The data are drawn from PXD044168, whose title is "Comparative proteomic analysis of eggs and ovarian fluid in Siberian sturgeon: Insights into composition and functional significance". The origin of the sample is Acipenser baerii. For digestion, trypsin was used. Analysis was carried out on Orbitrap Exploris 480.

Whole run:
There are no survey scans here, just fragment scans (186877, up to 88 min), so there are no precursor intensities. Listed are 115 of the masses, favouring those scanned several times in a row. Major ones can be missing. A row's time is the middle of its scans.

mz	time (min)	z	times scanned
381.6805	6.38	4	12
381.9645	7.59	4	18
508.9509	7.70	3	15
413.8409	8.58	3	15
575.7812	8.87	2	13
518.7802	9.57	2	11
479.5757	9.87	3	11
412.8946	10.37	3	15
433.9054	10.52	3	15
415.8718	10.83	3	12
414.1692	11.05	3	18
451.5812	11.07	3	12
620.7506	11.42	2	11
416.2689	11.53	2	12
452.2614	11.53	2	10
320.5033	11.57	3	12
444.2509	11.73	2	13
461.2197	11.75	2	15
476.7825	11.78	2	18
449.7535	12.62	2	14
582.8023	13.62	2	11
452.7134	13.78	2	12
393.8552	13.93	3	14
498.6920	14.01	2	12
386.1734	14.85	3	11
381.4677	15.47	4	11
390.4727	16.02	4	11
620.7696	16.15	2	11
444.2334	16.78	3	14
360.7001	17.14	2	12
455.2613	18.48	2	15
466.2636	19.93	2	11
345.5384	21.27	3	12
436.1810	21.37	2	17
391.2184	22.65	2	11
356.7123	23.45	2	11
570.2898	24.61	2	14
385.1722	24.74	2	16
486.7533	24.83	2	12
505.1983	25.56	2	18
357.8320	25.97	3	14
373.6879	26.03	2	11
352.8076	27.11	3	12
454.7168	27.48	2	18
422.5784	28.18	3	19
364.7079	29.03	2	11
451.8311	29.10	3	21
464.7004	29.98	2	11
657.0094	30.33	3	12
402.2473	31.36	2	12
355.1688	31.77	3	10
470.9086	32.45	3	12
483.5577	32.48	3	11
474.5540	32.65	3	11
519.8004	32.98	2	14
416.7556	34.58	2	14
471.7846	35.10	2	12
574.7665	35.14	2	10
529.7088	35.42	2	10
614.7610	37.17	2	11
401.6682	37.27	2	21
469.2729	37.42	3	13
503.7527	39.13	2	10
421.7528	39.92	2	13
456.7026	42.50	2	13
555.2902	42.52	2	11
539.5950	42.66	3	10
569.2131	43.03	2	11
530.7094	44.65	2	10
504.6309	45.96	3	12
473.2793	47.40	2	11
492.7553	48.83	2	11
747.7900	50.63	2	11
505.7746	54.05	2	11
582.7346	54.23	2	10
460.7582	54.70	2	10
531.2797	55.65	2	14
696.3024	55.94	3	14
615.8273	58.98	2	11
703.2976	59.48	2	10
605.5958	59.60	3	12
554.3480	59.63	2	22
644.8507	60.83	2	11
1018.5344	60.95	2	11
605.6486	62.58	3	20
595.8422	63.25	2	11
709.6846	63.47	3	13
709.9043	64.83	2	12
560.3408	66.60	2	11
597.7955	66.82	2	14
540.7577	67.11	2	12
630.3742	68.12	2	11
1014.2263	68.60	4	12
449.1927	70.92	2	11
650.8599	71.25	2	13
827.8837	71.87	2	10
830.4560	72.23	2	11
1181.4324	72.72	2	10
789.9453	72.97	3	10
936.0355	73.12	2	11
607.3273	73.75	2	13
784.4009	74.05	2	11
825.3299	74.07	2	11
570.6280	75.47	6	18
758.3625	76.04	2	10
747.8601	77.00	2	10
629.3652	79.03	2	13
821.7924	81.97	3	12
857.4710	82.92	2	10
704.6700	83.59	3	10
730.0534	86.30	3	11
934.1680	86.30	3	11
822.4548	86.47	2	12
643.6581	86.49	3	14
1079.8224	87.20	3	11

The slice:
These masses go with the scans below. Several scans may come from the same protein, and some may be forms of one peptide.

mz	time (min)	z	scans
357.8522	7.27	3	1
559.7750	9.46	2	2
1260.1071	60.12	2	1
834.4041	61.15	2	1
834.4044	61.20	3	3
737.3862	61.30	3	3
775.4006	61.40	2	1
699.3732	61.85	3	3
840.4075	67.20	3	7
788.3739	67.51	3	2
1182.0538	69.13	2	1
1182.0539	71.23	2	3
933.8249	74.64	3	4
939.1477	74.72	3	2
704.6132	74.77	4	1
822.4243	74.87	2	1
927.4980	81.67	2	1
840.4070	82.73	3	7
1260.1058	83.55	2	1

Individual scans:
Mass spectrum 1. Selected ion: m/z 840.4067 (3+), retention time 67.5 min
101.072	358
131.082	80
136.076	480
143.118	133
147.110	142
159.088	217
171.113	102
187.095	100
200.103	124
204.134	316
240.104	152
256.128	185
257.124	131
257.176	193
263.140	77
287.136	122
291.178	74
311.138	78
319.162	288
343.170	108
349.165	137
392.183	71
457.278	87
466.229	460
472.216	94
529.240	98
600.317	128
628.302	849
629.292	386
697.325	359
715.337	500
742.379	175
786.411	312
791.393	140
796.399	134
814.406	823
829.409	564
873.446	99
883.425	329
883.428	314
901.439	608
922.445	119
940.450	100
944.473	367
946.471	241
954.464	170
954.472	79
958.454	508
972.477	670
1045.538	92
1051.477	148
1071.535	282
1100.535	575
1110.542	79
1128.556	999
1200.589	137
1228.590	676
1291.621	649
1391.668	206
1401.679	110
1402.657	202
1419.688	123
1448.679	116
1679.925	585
Candidate peptides:
  RADEGVSVSAQQYGLESLYFDGK (99%)
Fragment ions: 147.110 y1, 204.134 y2, 319.162 y3, 466.229 y4, 629.292 y5, 742.379 y6, 829.409 y7, 958.454 y8, 1071.535 y9, 1128.556 y10, 1291.621 y11, 1419.688 y12, 343.170 b3, 472.216 b4, 529.240 b5, 628.302 b6, 715.337 b7, 814.406 b8, 901.439 b9, 972.477 b10, 1100.535 b11, 1228.590 b12, 1391.668 b13, 1448.679 b14, 940.450 y8-18, 1110.542 y10-18, 1401.679 y12-18, 1402.657 y12-17, 697.325 b7-18, 349.165 b7-18(2+), 796.399 b8-18, 883.428 b9-18, 954.464 b10-18, 786.411 a8, 873.446 a9, 143.118 internal-GL-28, 171.113 internal-GL, 200.103 internal-AQ, 257.124 internal-QQ, 287.136 internal-SAQ, 311.138 internal-YF, 101.072 immonium Q, 136.076 immonium Y

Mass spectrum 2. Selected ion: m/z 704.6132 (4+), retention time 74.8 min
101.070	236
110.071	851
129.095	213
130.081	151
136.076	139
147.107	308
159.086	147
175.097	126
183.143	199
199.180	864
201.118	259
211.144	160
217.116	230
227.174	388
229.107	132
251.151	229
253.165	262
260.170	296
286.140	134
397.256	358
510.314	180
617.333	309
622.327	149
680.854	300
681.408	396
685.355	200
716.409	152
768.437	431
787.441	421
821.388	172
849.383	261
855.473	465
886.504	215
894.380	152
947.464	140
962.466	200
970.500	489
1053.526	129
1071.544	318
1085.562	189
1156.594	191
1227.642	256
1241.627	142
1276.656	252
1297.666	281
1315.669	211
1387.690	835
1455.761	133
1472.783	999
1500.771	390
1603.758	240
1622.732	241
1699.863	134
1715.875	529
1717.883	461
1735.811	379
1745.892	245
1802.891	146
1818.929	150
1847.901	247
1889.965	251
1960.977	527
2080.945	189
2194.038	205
Candidate peptides:
  LLINNNEIPLSQLPFTDSSGNIHIK + a calcium ion in place of two protons (+37.947 Da) (site open) (40%)
Fragment ions: 397.256 y3, 681.408 y6, 768.437 y7, 855.473 y8, 970.500 y9, 1071.544 y10, 1315.669 y12, 227.174 b2, 849.383 b7, 962.466 b8, 1387.690 b12, 1500.771 b13, 1960.977 b17, 1053.526 y10-18, 1297.666 y12-18, 1241.627 b11-18, 199.180 a2, 821.388 a7, 1472.783 a13, 211.144 internal-IP, 251.151 internal-IH, 110.071 immonium H

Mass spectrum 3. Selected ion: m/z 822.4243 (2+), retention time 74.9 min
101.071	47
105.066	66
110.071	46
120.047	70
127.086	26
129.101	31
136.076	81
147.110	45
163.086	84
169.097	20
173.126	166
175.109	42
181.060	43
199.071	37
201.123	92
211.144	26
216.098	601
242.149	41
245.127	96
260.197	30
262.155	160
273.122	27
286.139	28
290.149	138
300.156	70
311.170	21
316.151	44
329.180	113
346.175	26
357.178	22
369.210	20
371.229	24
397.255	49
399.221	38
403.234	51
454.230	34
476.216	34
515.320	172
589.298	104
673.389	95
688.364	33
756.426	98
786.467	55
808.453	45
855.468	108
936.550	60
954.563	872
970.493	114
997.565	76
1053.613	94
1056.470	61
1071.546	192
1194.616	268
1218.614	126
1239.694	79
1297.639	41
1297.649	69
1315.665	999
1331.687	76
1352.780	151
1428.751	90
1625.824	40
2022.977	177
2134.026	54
Candidate peptides:
  SQLPFTDSSGNIHIK (99%)
Fragment ions: 260.197 y2, 397.255 y3, 855.468 y8, 970.493 y9, 1071.546 y10, 1218.614 y11, 1315.665 y12, 1428.751 y13, 216.098 b2, 329.180 b3, 129.101 y1-18, 1297.649 y12-18, 199.071 b2-17, 311.170 b3-18, 346.175 internal-PFT, 101.071 immonium Q, 110.071 immonium H

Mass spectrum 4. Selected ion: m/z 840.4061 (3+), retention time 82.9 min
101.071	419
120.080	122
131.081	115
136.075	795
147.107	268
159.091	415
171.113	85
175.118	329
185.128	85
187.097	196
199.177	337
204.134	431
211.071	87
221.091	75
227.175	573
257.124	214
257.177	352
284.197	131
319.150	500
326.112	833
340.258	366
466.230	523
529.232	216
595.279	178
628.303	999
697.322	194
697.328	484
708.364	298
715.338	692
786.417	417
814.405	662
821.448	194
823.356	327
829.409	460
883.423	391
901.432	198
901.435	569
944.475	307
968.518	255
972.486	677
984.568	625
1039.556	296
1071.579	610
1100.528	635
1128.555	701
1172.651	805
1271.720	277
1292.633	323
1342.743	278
The same precursor as scan 1, but 15 min later. Shared peaks include scan 1's b7, b8, b9, b11, y2, y4, y7 and y10.
Candidate peptides:
  RADEGVSVSAQQYGLESLYFDGK (99%)
Fragment ions: 204.134 y2, 466.230 y4, 829.409 y7, 1128.555 y10, 529.232 b5, 628.303 b6, 715.338 b7, 814.405 b8, 901.435 b9, 1100.528 b11, 697.328 b7-18, 883.423 b9-18, 171.113 internal-GL, 221.091 internal-YG, 257.124 internal-QQ, 101.071 immonium Q, 120.080 immonium F, 136.075 immonium Y

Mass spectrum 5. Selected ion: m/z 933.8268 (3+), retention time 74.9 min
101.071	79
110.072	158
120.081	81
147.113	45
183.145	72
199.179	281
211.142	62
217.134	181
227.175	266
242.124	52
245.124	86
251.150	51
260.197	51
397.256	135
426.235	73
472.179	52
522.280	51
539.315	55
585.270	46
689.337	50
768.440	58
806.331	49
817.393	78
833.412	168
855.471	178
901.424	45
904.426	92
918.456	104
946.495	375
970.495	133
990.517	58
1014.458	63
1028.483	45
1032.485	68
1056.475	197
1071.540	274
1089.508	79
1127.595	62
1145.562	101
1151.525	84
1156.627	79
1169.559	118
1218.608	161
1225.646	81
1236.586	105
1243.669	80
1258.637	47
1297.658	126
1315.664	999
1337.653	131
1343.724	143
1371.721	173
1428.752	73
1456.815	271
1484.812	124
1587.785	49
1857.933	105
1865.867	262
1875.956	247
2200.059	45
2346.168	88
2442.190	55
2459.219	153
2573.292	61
Relative to scan 3, this peptide measures about 1155.62 Da heavier. The peaks in common include scan 3's y2, y3, y8, y9, y10, y11, y12 and y13. Moved by the same mass: scan 3's b2 to 1371.721 (b12 here), b3 to 1484.812 (b13 here).
Candidate peptides:
  LLINNNEIPLSQLPFTDSSGNIHIK plus a sodium ion in place of a proton (+21.982 Da), site not determined (90%)
Fragment ions: 147.113 y1, 260.197 y2, 397.256 y3, 768.440 y7, 855.471 y8, 970.495 y9, 1071.540 y10, 1218.608 y11, 1315.664 y12, 1428.752 y13, 2346.168 y21, 2573.292 y23, 227.175 b2, 833.412 b7, 946.495 b8, 1156.627 b10, 1243.669 b11, 1371.721 b12, 1484.812 b13, 1297.658 y12-18, 2442.190 y22-18, 1225.646 b11-18, 199.179 a2, 1343.724 a12, 1456.815 a13, 211.142 internal-IP, 251.150 internal-IH, 426.235 internal-PLSQ, 539.315 internal-PLSQL, 101.071 immonium Q, 110.072 immonium H, 120.081 immonium F

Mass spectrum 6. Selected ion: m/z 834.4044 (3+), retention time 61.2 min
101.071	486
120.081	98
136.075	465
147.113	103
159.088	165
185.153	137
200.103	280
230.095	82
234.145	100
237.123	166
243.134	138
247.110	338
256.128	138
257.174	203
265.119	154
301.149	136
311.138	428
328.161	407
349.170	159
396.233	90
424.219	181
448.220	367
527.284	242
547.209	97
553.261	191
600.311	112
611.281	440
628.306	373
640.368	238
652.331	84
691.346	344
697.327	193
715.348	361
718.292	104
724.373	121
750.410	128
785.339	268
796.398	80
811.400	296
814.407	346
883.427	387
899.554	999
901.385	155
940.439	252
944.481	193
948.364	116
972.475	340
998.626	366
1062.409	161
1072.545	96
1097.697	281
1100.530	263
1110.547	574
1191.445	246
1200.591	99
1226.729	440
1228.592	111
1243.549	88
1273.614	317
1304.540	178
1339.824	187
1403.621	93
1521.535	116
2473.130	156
Compared with scan 4, this peptide measures about 18.01 Da lighter. The peaks in common include scan 4's b6, b7, b8 and b11. Shifted by that mass: that scan's y4 to 448.220, y7 to 811.400, y10 to 1110.547.
Candidate peptides:
  RADEGVSVSAQQYGLESLYFD[Dehydrated]GK (85%)
Fragment ions: 147.113 y1, 301.149 y3, 448.220 y4, 611.281 y5, 724.373 y6, 811.400 y7, 940.439 y8, 1110.547 y10, 1273.614 y11, 265.119 b5(2+), 628.306 b6, 715.348 b7, 814.407 b8, 972.475 b10, 1100.530 b11, 1228.592 b12, 697.327 b7-18, 349.170 b7-18(2+), 796.398 b8-18, 883.427 b9-18, 600.311 a6, 944.481 a10, 1072.545 a11, 1200.591 a12, 328.161 internal-AQQ, 101.071 immonium Q, 120.081 immonium F, 136.075 immonium Y

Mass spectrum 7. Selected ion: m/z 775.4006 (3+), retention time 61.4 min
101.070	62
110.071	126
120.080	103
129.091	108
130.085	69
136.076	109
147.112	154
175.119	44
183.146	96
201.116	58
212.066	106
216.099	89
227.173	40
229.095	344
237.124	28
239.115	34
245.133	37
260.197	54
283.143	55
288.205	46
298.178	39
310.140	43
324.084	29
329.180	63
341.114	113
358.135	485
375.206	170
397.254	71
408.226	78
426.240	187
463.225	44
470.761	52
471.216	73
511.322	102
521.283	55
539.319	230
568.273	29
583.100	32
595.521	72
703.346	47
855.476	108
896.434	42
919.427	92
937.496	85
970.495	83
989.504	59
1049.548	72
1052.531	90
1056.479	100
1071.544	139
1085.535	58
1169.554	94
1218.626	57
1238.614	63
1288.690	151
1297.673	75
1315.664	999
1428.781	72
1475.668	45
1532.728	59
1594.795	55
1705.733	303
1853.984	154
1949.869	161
Against scan 3, this peptide measures about 680.35 Da heavier. Recurring here: scan 3's y2, y3, y8, y9, y10, y11 and y12. Moved by the same mass: scan 3's b2 to 896.434 (b8 here).
Candidate peptides:
  NNEIPLSQLPFTDSSGNIHIK (99%)
Fragment ions: 147.112 y1, 260.197 y2, 397.254 y3, 855.476 y8, 970.495 y9, 1071.544 y10, 1218.626 y11, 1315.664 y12, 1853.984 y17, 229.095 b2, 358.135 b3, 471.216 b4, 568.273 b5, 896.434 b8, 130.085 y1-17, 1297.673 y12-18, 212.066 b2-17, 341.114 b3-17, 216.099 internal-SQ, 298.178 internal-PLS, 329.180 internal-LSQ, 539.319 internal-PLSQL, 101.070 immonium Q, 110.071 immonium H, 120.080 immonium F

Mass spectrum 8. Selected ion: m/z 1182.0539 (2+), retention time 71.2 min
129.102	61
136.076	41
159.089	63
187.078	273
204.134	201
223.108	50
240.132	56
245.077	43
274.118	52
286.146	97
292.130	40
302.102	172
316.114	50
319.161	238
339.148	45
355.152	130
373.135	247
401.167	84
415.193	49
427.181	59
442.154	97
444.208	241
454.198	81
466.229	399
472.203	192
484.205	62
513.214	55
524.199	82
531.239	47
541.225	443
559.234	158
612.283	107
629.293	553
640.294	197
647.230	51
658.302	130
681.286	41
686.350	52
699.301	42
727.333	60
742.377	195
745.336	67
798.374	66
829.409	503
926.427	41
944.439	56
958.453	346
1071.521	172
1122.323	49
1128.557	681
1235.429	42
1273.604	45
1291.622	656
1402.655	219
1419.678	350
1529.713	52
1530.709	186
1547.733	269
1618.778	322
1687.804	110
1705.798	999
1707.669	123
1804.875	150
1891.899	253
Relative to scan 4, the neutral mass is about 156.10 Da lighter. The peaks in common include that scan's y2, y4, y7 and y10. Shifted by that mass: that scan's b5 to 373.135 (b4 here), b6 to 472.203 (b5 here), b7 to 559.234 (b6 here), b8 to 658.302 (b7 here), b9 to 745.336 (b8 here).
Candidate peptides:
  ADEGVSVSAQQYGLESLYFDGK (99%)
Fragment ions: 204.134 y2, 319.161 y3, 466.229 y4, 629.293 y5, 742.377 y6, 829.409 y7, 958.453 y8, 1128.557 y10, 1291.622 y11, 1419.678 y12, 1547.733 y13, 1618.778 y14, 1705.798 y15, 1804.875 y16, 1891.899 y17, 316.114 b3, 373.135 b4, 472.203 b5, 559.234 b6, 658.302 b7, 745.336 b8, 944.439 b10, 129.102 y1-18, 1273.604 y11-18, 1402.655 y12-17, 1529.713 y13-18, 1530.709 y13-17, 1687.804 y15-18, 454.198 b5-18, 541.225 b6-18, 640.294 b7-18, 926.427 b10-18, 444.208 a5, 531.239 a6, 245.077 internal-DE, 292.130 internal-QY, 401.167 internal-DEGV, 415.193 internal-SAQQ, 136.076 immonium Y

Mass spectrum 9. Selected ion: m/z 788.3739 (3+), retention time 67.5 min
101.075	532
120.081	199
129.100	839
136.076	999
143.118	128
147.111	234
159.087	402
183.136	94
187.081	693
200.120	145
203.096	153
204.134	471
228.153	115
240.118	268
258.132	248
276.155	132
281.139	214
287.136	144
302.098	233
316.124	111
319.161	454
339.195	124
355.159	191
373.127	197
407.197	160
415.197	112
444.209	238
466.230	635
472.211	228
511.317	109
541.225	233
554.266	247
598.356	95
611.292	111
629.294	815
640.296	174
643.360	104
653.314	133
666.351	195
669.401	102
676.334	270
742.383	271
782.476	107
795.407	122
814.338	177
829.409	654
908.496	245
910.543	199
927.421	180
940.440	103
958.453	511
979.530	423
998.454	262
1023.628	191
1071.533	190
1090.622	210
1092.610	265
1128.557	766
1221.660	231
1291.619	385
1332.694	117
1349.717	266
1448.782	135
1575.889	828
Same neutral mass as scan 8, at another charge, but 4 min earlier. Shared peaks include that scan's y3, y4, y5, y6, y7, y8, y10 and y11.
Candidate peptides:
  ADEGVSVSAQQYGLESLYFDGK (99%)
Fragment ions: 147.111 y1, 204.134 y2, 319.161 y3, 466.230 y4, 629.294 y5, 742.383 y6, 829.409 y7, 958.453 y8, 1071.533 y9, 1128.557 y10, 1291.619 y11, 940.440 y8-18, 541.225 b6-18, 640.296 b7-18, 287.136 internal-SAQ, 302.098 internal-DEG, 120.081 immonium F, 136.076 immonium Y
Probable co-eluting peptide: KVQEIALQIFMEK (2+, m/z 788.94): 276.155 y2, 407.197 y3, 554.266 y4, 598.356 b5, 782.476 b7, 795.407 y6, 908.496 y7, 979.530 y8, 1092.610 y9, 1221.660 y10, 1349.717 y11, 1448.782 y12

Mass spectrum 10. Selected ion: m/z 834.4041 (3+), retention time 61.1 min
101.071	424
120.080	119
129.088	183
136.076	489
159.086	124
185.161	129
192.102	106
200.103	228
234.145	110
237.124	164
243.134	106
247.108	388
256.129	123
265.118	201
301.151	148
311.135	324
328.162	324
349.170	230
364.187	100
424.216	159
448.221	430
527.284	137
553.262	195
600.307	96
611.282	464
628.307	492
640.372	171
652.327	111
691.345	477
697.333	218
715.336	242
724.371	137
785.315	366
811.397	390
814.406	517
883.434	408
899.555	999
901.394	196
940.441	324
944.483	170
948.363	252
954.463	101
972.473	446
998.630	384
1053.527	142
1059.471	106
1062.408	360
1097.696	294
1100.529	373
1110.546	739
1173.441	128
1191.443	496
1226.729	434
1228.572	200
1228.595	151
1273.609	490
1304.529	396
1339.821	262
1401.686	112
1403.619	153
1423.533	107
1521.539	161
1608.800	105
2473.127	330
Same precursor as scan 6 and at about the same time. Shared peaks include scan 6's y3, y4, y5, y6, y7, y8, y10 and y11.
Candidate peptides:
  RADEGVSVSAQQYGLESLYFD[Dehydrated]GK (85%)
Fragment ions: 301.151 y3, 448.221 y4, 611.282 y5, 724.371 y6, 811.397 y7, 940.441 y8, 1053.527 y9, 1110.546 y10, 1273.609 y11, 265.118 b5(2+), 628.307 b6, 715.336 b7, 814.406 b8, 972.473 b10, 1100.529 b11, 1228.595 b12, 697.333 b7-18, 349.170 b7-18(2+), 883.434 b9-18, 954.463 b10-18, 600.307 a6, 944.483 a10, 200.103 internal-AQ, 243.134 internal-LE, 328.162 internal-AQQ, 364.187 internal-SLY, 101.071 immonium Q, 120.080 immonium F, 136.076 immonium Y

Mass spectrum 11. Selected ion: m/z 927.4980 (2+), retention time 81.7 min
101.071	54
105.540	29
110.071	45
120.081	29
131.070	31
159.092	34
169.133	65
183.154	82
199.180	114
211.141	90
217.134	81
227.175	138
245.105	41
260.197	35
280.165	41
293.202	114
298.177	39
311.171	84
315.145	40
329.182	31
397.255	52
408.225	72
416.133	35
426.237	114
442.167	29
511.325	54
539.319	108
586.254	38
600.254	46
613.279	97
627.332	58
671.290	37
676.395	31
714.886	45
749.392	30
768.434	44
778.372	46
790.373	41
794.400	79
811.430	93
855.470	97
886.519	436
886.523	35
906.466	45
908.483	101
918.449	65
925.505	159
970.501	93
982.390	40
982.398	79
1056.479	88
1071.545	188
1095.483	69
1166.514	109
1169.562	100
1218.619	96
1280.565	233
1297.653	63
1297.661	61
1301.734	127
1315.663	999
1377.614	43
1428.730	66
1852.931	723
Relative to scan 3, the neutral mass is about 210.15 Da heavier. Recurring here: scan 3's y2, y3, y8, y9, y10, y11, y12 and y13. Shifted by that mass: scan 3's b2 to 426.237 (b4 here), b3 to 539.319 (b5 here).
Candidate peptides:
  PLSQLPFTDSSGNIHIK (90%)
Fragment ions: 260.197 y2, 397.255 y3, 768.434 y7, 855.470 y8, 970.501 y9, 1071.545 y10, 1218.619 y11, 1315.663 y12, 1428.730 y13, 714.886 y13(2+), 211.141 b2, 298.177 b3, 426.237 b4, 539.319 b5, 1297.653 y12-18, 280.165 b3-18, 408.225 b4-18, 511.325 a5, 311.171 internal-LSQ-18, 329.182 internal-LSQ, 101.071 immonium Q, 110.071 immonium H, 120.081 immonium F

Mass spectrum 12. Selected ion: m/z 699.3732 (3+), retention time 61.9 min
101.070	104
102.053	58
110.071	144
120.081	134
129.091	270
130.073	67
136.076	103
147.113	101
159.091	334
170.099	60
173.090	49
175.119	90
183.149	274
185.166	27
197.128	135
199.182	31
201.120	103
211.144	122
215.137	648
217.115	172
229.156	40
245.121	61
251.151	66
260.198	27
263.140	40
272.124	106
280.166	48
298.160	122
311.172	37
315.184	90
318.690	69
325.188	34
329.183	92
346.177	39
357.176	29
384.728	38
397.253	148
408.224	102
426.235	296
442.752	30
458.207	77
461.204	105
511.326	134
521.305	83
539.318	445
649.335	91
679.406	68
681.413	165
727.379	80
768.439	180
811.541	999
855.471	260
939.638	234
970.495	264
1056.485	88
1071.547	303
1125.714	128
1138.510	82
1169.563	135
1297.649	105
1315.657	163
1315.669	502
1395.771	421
Relative to scan 7, this peptide measures about 228.08 Da lighter. Recurring here: scan 7's y1, y2, y3, y8, y9, y10 and y12.
Candidate peptides:
  EIPLSQLPFTDSSGNIHIK (99%)
Fragment ions: 147.113 y1, 260.198 y2, 397.253 y3, 681.413 y6, 768.439 y7, 855.471 y8, 970.495 y9, 1071.547 y10, 1315.669 y12, 1297.649 y12-18, 649.335 y12-18(2+), 215.137 a2, 311.172 internal-LSQ-18, 329.183 internal-LSQ, 346.177 internal-PFT, 426.235 internal-PLSQ, 461.204 internal-PFTD, 539.318 internal-PLSQL, 101.070 immonium Q, 110.071 immonium H, 120.081 immonium F

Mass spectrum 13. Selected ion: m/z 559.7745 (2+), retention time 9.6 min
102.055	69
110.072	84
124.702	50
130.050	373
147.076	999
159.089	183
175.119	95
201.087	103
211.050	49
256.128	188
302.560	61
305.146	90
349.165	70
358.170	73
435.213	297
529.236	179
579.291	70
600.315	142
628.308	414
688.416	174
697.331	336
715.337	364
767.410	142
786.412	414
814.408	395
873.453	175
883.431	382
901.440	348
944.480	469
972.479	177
Against scan 4, the neutral mass is about 1400.66 Da lighter. The peaks in common include that scan's b5, b6, b7, b8 and b9.
Candidate peptides:
  RADEGVSVSAQ (99%)
Fragment ions: 147.076 y1, 305.146 y3, 529.236 b5, 628.308 b6, 715.337 b7, 358.170 b7(2+), 814.408 b8, 901.440 b9, 972.479 b10, 130.050 y1-17, 201.087 y2-17, 697.331 b7-18, 349.165 b7-18(2+), 883.431 b9-18, 600.315 a6, 786.412 a8, 944.480 a10, 102.055 immonium E

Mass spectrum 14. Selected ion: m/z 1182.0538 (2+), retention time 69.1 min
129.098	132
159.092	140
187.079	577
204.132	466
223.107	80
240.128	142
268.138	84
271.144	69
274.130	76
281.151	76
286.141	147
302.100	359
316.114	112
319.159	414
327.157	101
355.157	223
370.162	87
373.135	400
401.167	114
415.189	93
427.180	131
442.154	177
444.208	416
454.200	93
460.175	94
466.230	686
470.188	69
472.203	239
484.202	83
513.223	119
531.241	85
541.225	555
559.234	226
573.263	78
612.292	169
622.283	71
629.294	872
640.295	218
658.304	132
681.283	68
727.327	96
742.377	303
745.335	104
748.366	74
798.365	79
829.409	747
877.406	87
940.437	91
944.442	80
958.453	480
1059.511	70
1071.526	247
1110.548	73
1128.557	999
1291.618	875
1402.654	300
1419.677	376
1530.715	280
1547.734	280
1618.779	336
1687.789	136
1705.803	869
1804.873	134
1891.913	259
Same precursor as scan 8, but 2 min earlier. The peaks in common include that scan's y10, y11, y12, y13, y14, y15, y16 and y17.
Candidate peptides:
  ADEGVSVSAQQYGLESLYFDGK (99%)
Fragment ions: 204.132 y2, 319.159 y3, 466.230 y4, 629.294 y5, 742.377 y6, 829.409 y7, 958.453 y8, 1071.526 y9, 1128.557 y10, 1291.618 y11, 1419.677 y12, 1547.734 y13, 1618.779 y14, 1705.803 y15, 1804.873 y16, 1891.913 y17, 316.114 b3, 373.135 b4, 472.203 b5, 559.234 b6, 658.304 b7, 745.335 b8, 940.437 y8-18, 1110.548 y10-18, 1402.654 y12-17, 1530.715 y13-17, 1687.789 y15-18, 541.225 b6-18, 640.295 b7-18, 727.327 b8-18, 798.365 b9-18, 444.208 a5, 531.241 a6, 286.141 internal-EGV, 302.100 internal-DEG, 401.167 internal-DEGV

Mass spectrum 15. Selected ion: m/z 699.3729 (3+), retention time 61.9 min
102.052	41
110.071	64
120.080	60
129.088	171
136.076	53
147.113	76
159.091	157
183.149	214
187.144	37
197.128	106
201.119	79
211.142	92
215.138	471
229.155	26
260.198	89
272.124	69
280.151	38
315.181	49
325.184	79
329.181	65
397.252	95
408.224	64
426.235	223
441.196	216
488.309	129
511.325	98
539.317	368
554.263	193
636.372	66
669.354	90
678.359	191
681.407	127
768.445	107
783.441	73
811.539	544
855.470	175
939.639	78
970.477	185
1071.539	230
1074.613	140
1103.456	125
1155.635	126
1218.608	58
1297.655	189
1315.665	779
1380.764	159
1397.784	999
The same precursor as scan 12 and at about the same time. The peaks in common include that scan's y2, y3, y6, y7, y8, y9, y10 and y12.
Candidate peptides:
  EIPLSQLPFTDSSGNIHIK (99%)
Fragment ions: 147.113 y1, 260.198 y2, 397.252 y3, 681.407 y6, 768.445 y7, 855.470 y8, 970.477 y9, 1071.539 y10, 1218.608 y11, 1315.665 y12, 1297.655 y12-18, 215.138 a2, 329.181 internal-LSQ, 426.235 internal-PLSQ, 539.317 internal-PLSQL, 636.372 internal-PLSQLP, 110.071 immonium H, 120.080 immonium F

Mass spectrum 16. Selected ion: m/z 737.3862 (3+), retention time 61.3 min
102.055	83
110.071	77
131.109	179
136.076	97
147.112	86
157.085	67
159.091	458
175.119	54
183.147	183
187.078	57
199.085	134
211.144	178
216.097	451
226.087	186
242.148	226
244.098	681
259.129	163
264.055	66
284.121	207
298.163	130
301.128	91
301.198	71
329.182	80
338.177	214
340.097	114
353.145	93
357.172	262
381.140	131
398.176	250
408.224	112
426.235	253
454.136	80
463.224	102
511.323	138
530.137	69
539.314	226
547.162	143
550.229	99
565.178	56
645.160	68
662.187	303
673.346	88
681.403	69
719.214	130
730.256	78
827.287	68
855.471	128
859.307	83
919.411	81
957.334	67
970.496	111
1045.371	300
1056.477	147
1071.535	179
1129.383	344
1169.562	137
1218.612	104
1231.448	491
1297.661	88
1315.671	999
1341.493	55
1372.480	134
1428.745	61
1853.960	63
Compared with scan 12, this peptide measures about 114.04 Da heavier. Recurring here: that scan's y1, y6, y8, y9, y10 and y12.
Candidate peptides:
  NEIPLSQLPFTDSSGNIHIK (90%)
Fragment ions: 147.112 y1, 681.403 y6, 855.471 y8, 970.496 y9, 1071.535 y10, 1218.612 y11, 1315.671 y12, 1428.745 y13, 1853.960 y17, 357.172 b3, 1297.661 y12-18, 216.097 a2, 329.182 a3, 426.235 internal-PLSQ, 539.314 internal-PLSQL, 102.055 immonium E, 110.071 immonium H

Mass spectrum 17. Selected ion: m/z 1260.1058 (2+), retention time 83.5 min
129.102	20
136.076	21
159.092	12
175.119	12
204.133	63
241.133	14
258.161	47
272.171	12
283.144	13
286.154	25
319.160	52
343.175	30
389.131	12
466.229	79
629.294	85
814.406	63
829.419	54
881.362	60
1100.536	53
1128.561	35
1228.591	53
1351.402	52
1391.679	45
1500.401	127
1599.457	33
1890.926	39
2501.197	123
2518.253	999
Same neutral mass as scan 4, at another charge. The peaks in common include that scan's b8, b11, y2, y4, y7 and y10.
Candidate peptides:
  RADEGVSVSAQQYGLESLYFDGK (90%)
Fragment ions: 204.133 y2, 319.160 y3, 466.229 y4, 629.294 y5, 829.419 y7, 1128.561 y10, 343.175 b3, 814.406 b8, 1100.536 b11, 1228.591 b12, 1391.679 b13, 1890.926 b18, 129.102 y1-18, 136.076 immonium Y

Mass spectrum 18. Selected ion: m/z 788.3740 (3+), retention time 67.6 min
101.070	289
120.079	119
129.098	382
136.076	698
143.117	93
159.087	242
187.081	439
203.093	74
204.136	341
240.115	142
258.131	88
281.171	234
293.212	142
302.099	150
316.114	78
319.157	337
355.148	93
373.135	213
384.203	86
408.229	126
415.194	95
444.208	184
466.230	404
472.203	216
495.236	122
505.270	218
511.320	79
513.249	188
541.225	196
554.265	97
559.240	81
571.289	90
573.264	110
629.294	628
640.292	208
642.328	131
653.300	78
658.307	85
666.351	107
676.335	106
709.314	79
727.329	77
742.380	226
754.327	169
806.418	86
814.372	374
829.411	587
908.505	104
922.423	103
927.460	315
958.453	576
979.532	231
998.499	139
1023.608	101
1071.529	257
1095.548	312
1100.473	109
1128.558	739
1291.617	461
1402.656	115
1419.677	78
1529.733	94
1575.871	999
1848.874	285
Same precursor as scan 9 and at about the same time. The peaks in common include scan 9's y4, y5, y6, y7, y8, y9, y10 and y11.
Candidate peptides:
  ADEGVSVSAQQYGLESLYFDGK (99%)
Fragment ions: 204.136 y2, 319.157 y3, 466.230 y4, 629.294 y5, 742.380 y6, 829.411 y7, 958.453 y8, 1071.529 y9, 1128.558 y10, 1291.617 y11, 1419.677 y12, 316.114 b3, 373.135 b4, 472.203 b5, 559.240 b6, 658.307 b7, 1402.656 y12-17, 1529.733 y13-18, 541.225 b6-18, 640.292 b7-18, 727.329 b8-18, 444.208 a5, 302.099 internal-DEG, 415.194 internal-SAQQ, 101.070 immonium Q, 120.079 immonium F, 136.076 immonium Y

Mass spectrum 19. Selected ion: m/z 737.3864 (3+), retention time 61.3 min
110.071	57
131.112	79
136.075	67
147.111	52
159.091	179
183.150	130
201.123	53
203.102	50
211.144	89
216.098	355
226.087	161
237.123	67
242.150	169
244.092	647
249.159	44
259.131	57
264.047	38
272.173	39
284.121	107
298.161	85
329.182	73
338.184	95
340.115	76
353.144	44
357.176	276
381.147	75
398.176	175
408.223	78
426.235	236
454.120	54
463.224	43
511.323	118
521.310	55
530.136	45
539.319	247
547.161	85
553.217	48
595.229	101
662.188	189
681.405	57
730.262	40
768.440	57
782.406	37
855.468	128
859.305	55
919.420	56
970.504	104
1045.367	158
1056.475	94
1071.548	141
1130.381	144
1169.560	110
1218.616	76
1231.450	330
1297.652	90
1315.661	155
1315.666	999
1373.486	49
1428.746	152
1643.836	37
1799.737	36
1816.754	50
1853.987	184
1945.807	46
Same precursor as scan 16 and at about the same time. Recurring here: scan 16's y6, y8, y9, y10, y11, y12, y13 and y17.
Candidate peptides:
  NEIPLSQLPFTDSSGNIHIK (99%)
Fragment ions: 147.111 y1, 681.405 y6, 768.440 y7, 855.468 y8, 970.504 y9, 1071.548 y10, 1218.616 y11, 1315.666 y12, 1428.746 y13, 1643.836 y15, 1853.987 y17, 244.092 b2, 357.176 b3, 782.406 b7, 1297.652 y12-18, 216.098 a2, 329.182 a3, 183.150 internal-IP-28, 201.123 internal-LS, 211.144 internal-IP, 242.150 internal-QL, 426.235 internal-PLSQ, 539.319 internal-PLSQL, 110.071 immonium H

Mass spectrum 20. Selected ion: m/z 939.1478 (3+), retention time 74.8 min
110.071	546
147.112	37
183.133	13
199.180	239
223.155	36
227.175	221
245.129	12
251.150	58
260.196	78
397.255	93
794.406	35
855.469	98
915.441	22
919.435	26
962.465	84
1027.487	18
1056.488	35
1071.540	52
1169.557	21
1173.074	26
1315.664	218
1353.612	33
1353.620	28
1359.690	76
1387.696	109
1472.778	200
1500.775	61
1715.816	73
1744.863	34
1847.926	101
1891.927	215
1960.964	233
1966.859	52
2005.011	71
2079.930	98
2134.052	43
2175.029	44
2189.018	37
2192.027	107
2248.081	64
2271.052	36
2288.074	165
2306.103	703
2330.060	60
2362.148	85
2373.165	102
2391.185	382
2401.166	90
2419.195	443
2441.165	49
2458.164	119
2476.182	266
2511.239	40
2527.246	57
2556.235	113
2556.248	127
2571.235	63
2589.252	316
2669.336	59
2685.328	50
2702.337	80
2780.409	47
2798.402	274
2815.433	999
Relative to scan 5, this peptide measures about 15.96 Da heavier. The peaks in common include that scan's b2, y1, y2, y3, y8, y10 and y12. Shifted by that mass: scan 5's b8 to 962.465, b12 to 1387.696, b13 to 1500.775, y21 to 2362.148, y23 to 2589.252.
Candidate peptides:
  LLINNNEIPLSQLPFTDSSGNIHIK with a calcium ion in place of two protons (+37.947 Da); the site is not settled (90%)
Fragment ions: 147.112 y1, 260.196 y2, 397.255 y3, 855.469 y8, 1071.540 y10, 1315.664 y12, 2134.052 y19, 2248.081 y20, 2362.148 y21, 2476.182 y22, 2589.252 y23, 2702.337 y24, 227.175 b2, 962.465 b8, 1387.696 b12, 1500.775 b13, 1960.964 b17, 2192.027 b20, 2306.103 b21, 2419.195 b22, 2556.235 b23, 2669.336 b24, 1173.074 y21-17(2+), 2458.164 y22-18, 2571.235 y23-18, 2685.328 y24-17, 2175.029 b20-17, 2288.074 b21-18, 2401.166 b22-18, 199.180 a2, 1359.690 a12, 1472.778 a13, 2391.185 a22, 2815.433 prec, 223.155 internal-IH-28, 245.129 internal-PF, 251.150 internal-IH, 110.071 immonium H

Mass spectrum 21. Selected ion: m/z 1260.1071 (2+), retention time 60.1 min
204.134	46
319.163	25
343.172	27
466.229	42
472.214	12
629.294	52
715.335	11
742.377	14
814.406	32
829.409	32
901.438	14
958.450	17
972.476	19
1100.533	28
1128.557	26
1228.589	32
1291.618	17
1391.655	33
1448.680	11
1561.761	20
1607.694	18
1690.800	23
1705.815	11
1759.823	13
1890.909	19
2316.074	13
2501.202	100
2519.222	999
The same neutral mass as scan 1, in a different charge state, but 7 min earlier. Shared peaks include scan 1's y3, y4, y5, y6, y7, y8, y10 and y11.
Candidate peptides:
  RADEGVSVSAQQYGLESLYFDGK (99%)
Fragment ions: 204.134 y2, 319.163 y3, 466.229 y4, 629.294 y5, 742.377 y6, 829.409 y7, 958.450 y8, 1128.557 y10, 1291.618 y11, 1705.815 y15, 343.172 b3, 472.214 b4, 715.335 b7, 814.406 b8, 901.438 b9, 972.476 b10, 1100.533 b11, 1228.589 b12, 1391.655 b13, 1448.680 b14, 1561.761 b15, 1690.800 b16, 1890.909 b18, 2316.074 b21, 1759.823 b17-18

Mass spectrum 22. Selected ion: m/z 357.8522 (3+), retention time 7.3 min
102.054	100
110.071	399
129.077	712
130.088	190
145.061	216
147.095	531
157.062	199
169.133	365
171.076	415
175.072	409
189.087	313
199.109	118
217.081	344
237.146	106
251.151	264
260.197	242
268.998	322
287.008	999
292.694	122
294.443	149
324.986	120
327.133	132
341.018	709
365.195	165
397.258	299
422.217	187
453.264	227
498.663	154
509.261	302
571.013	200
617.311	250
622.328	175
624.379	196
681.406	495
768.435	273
Compared with scan 11, this peptide measures about 782.45 Da lighter. The peaks in common include scan 11's y2, y3 and y7.
Candidate peptides:
  TDSSGNIHIK (99%)
Fragment ions: 260.197 y2, 397.258 y3, 624.379 y5, 681.406 y6, 768.435 y7, 217.081 b2, 130.088 y1-17, 189.087 a2, 365.195 internal-NIH, 422.217 internal-GNIH, 110.071 immonium H

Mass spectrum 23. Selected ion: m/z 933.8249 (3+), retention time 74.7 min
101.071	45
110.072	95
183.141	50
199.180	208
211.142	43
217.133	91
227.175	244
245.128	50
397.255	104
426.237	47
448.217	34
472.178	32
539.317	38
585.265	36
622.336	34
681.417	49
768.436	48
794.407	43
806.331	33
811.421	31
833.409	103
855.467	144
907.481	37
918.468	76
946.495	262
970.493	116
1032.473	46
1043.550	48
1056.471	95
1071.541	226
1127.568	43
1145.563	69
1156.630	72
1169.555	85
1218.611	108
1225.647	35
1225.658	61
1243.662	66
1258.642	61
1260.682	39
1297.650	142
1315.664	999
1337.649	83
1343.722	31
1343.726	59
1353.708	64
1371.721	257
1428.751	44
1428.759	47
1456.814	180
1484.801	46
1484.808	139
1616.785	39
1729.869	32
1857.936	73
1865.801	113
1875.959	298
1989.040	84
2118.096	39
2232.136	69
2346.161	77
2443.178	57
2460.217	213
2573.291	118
Same precursor as scan 5 and at about the same time. The peaks in common include that scan's y8, y9, y10, y11, y12, y13, y21 and y23.
Candidate peptides:
  LLINNNEIPLSQLPFTDSSGNIHIK, carrying a sodium ion in place of a proton (+21.982 Da) at an undetermined site (90%)
Fragment ions: 397.255 y3, 768.436 y7, 855.467 y8, 970.493 y9, 1071.541 y10, 1218.611 y11, 1315.664 y12, 1428.751 y13, 2118.096 y19, 2232.136 y20, 2346.161 y21, 2460.217 y22, 2573.291 y23, 227.175 b2, 833.409 b7, 946.495 b8, 1043.550 b9, 1156.630 b10, 1243.662 b11, 1371.721 b12, 1484.808 b13, 1297.650 y12-18, 2443.178 y22-17, 1225.658 b11-18, 1353.708 b12-18, 199.180 a2, 1343.726 a12, 1456.814 a13, 211.142 internal-IP, 217.133 internal-PF-28, 245.128 internal-PF, 426.237 internal-PLSQ, 539.317 internal-PLSQL, 101.071 immonium Q, 110.072 immonium H

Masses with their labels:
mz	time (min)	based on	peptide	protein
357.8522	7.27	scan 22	TDSSGNIHIK	Vitellogenin (E1AW13)
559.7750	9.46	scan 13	RADEGVSVSAQ	Vitellogenin (E1AW13)
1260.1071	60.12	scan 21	RADEGVSVSAQQYGLESLYFDGK	Vitellogenin (E1AW13)
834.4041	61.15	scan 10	RADEGVSVSAQQYGLESLYFD[Dehydrated]GK	Vitellogenin (E1AW13)
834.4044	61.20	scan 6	RADEGVSVSAQQYGLESLYFD[Dehydrated]GK	Vitellogenin (E1AW13)
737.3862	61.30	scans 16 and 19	NEIPLSQLPFTDSSGNIHIK	Vitellogenin (E1AW13)
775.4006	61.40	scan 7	NNEIPLSQLPFTDSSGNIHIK	Vitellogenin (E1AW13)
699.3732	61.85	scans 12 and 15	EIPLSQLPFTDSSGNIHIK	Vitellogenin (E1AW13)
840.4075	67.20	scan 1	RADEGVSVSAQQYGLESLYFDGK	Vitellogenin (E1AW13)
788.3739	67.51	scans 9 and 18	ADEGVSVSAQQYGLESLYFDGK	Vitellogenin (E1AW13)
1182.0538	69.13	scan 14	ADEGVSVSAQQYGLESLYFDGK	Vitellogenin (E1AW13)
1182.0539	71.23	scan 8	ADEGVSVSAQQYGLESLYFDGK	Vitellogenin (E1AW13)
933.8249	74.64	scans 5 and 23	LLINNNEIPLSQLPFTDSSGNIHIK + a sodium ion in place of a proton (+21.982 Da) (site open)	Vitellogenin (E1AW13)
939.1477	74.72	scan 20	LLINNNEIPLSQLPFTDSSGNIHIK + a calcium ion in place of two protons (+37.947 Da) (site open)	Vitellogenin (E1AW13)
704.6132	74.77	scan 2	LLINNNEIPLSQLPFTDSSGNIHIK with a calcium ion in place of two protons (+37.947 Da); the site is not settled (only a guess)	Vitellogenin (E1AW13), if the peptide is right
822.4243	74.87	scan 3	SQLPFTDSSGNIHIK	Vitellogenin (E1AW13)
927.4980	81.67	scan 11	PLSQLPFTDSSGNIHIK	Vitellogenin (E1AW13)
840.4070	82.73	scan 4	RADEGVSVSAQQYGLESLYFDGK	Vitellogenin (E1AW13)
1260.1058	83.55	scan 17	RADEGVSVSAQQYGLESLYFDGK	Vitellogenin (E1AW13)

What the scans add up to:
- Scans 1, 3, 4, 5, 6, 7, 8, 9, 10, 11, 12, 13, 14, 15, 16, 17, 18, 19, 20, 21, 22 and 23: 10 peptides of Vitellogenin (E1AW13, Acipenser baerii). These scans cover residues 1558-1605 of its 1669 residues. Scan 2 may belong here too.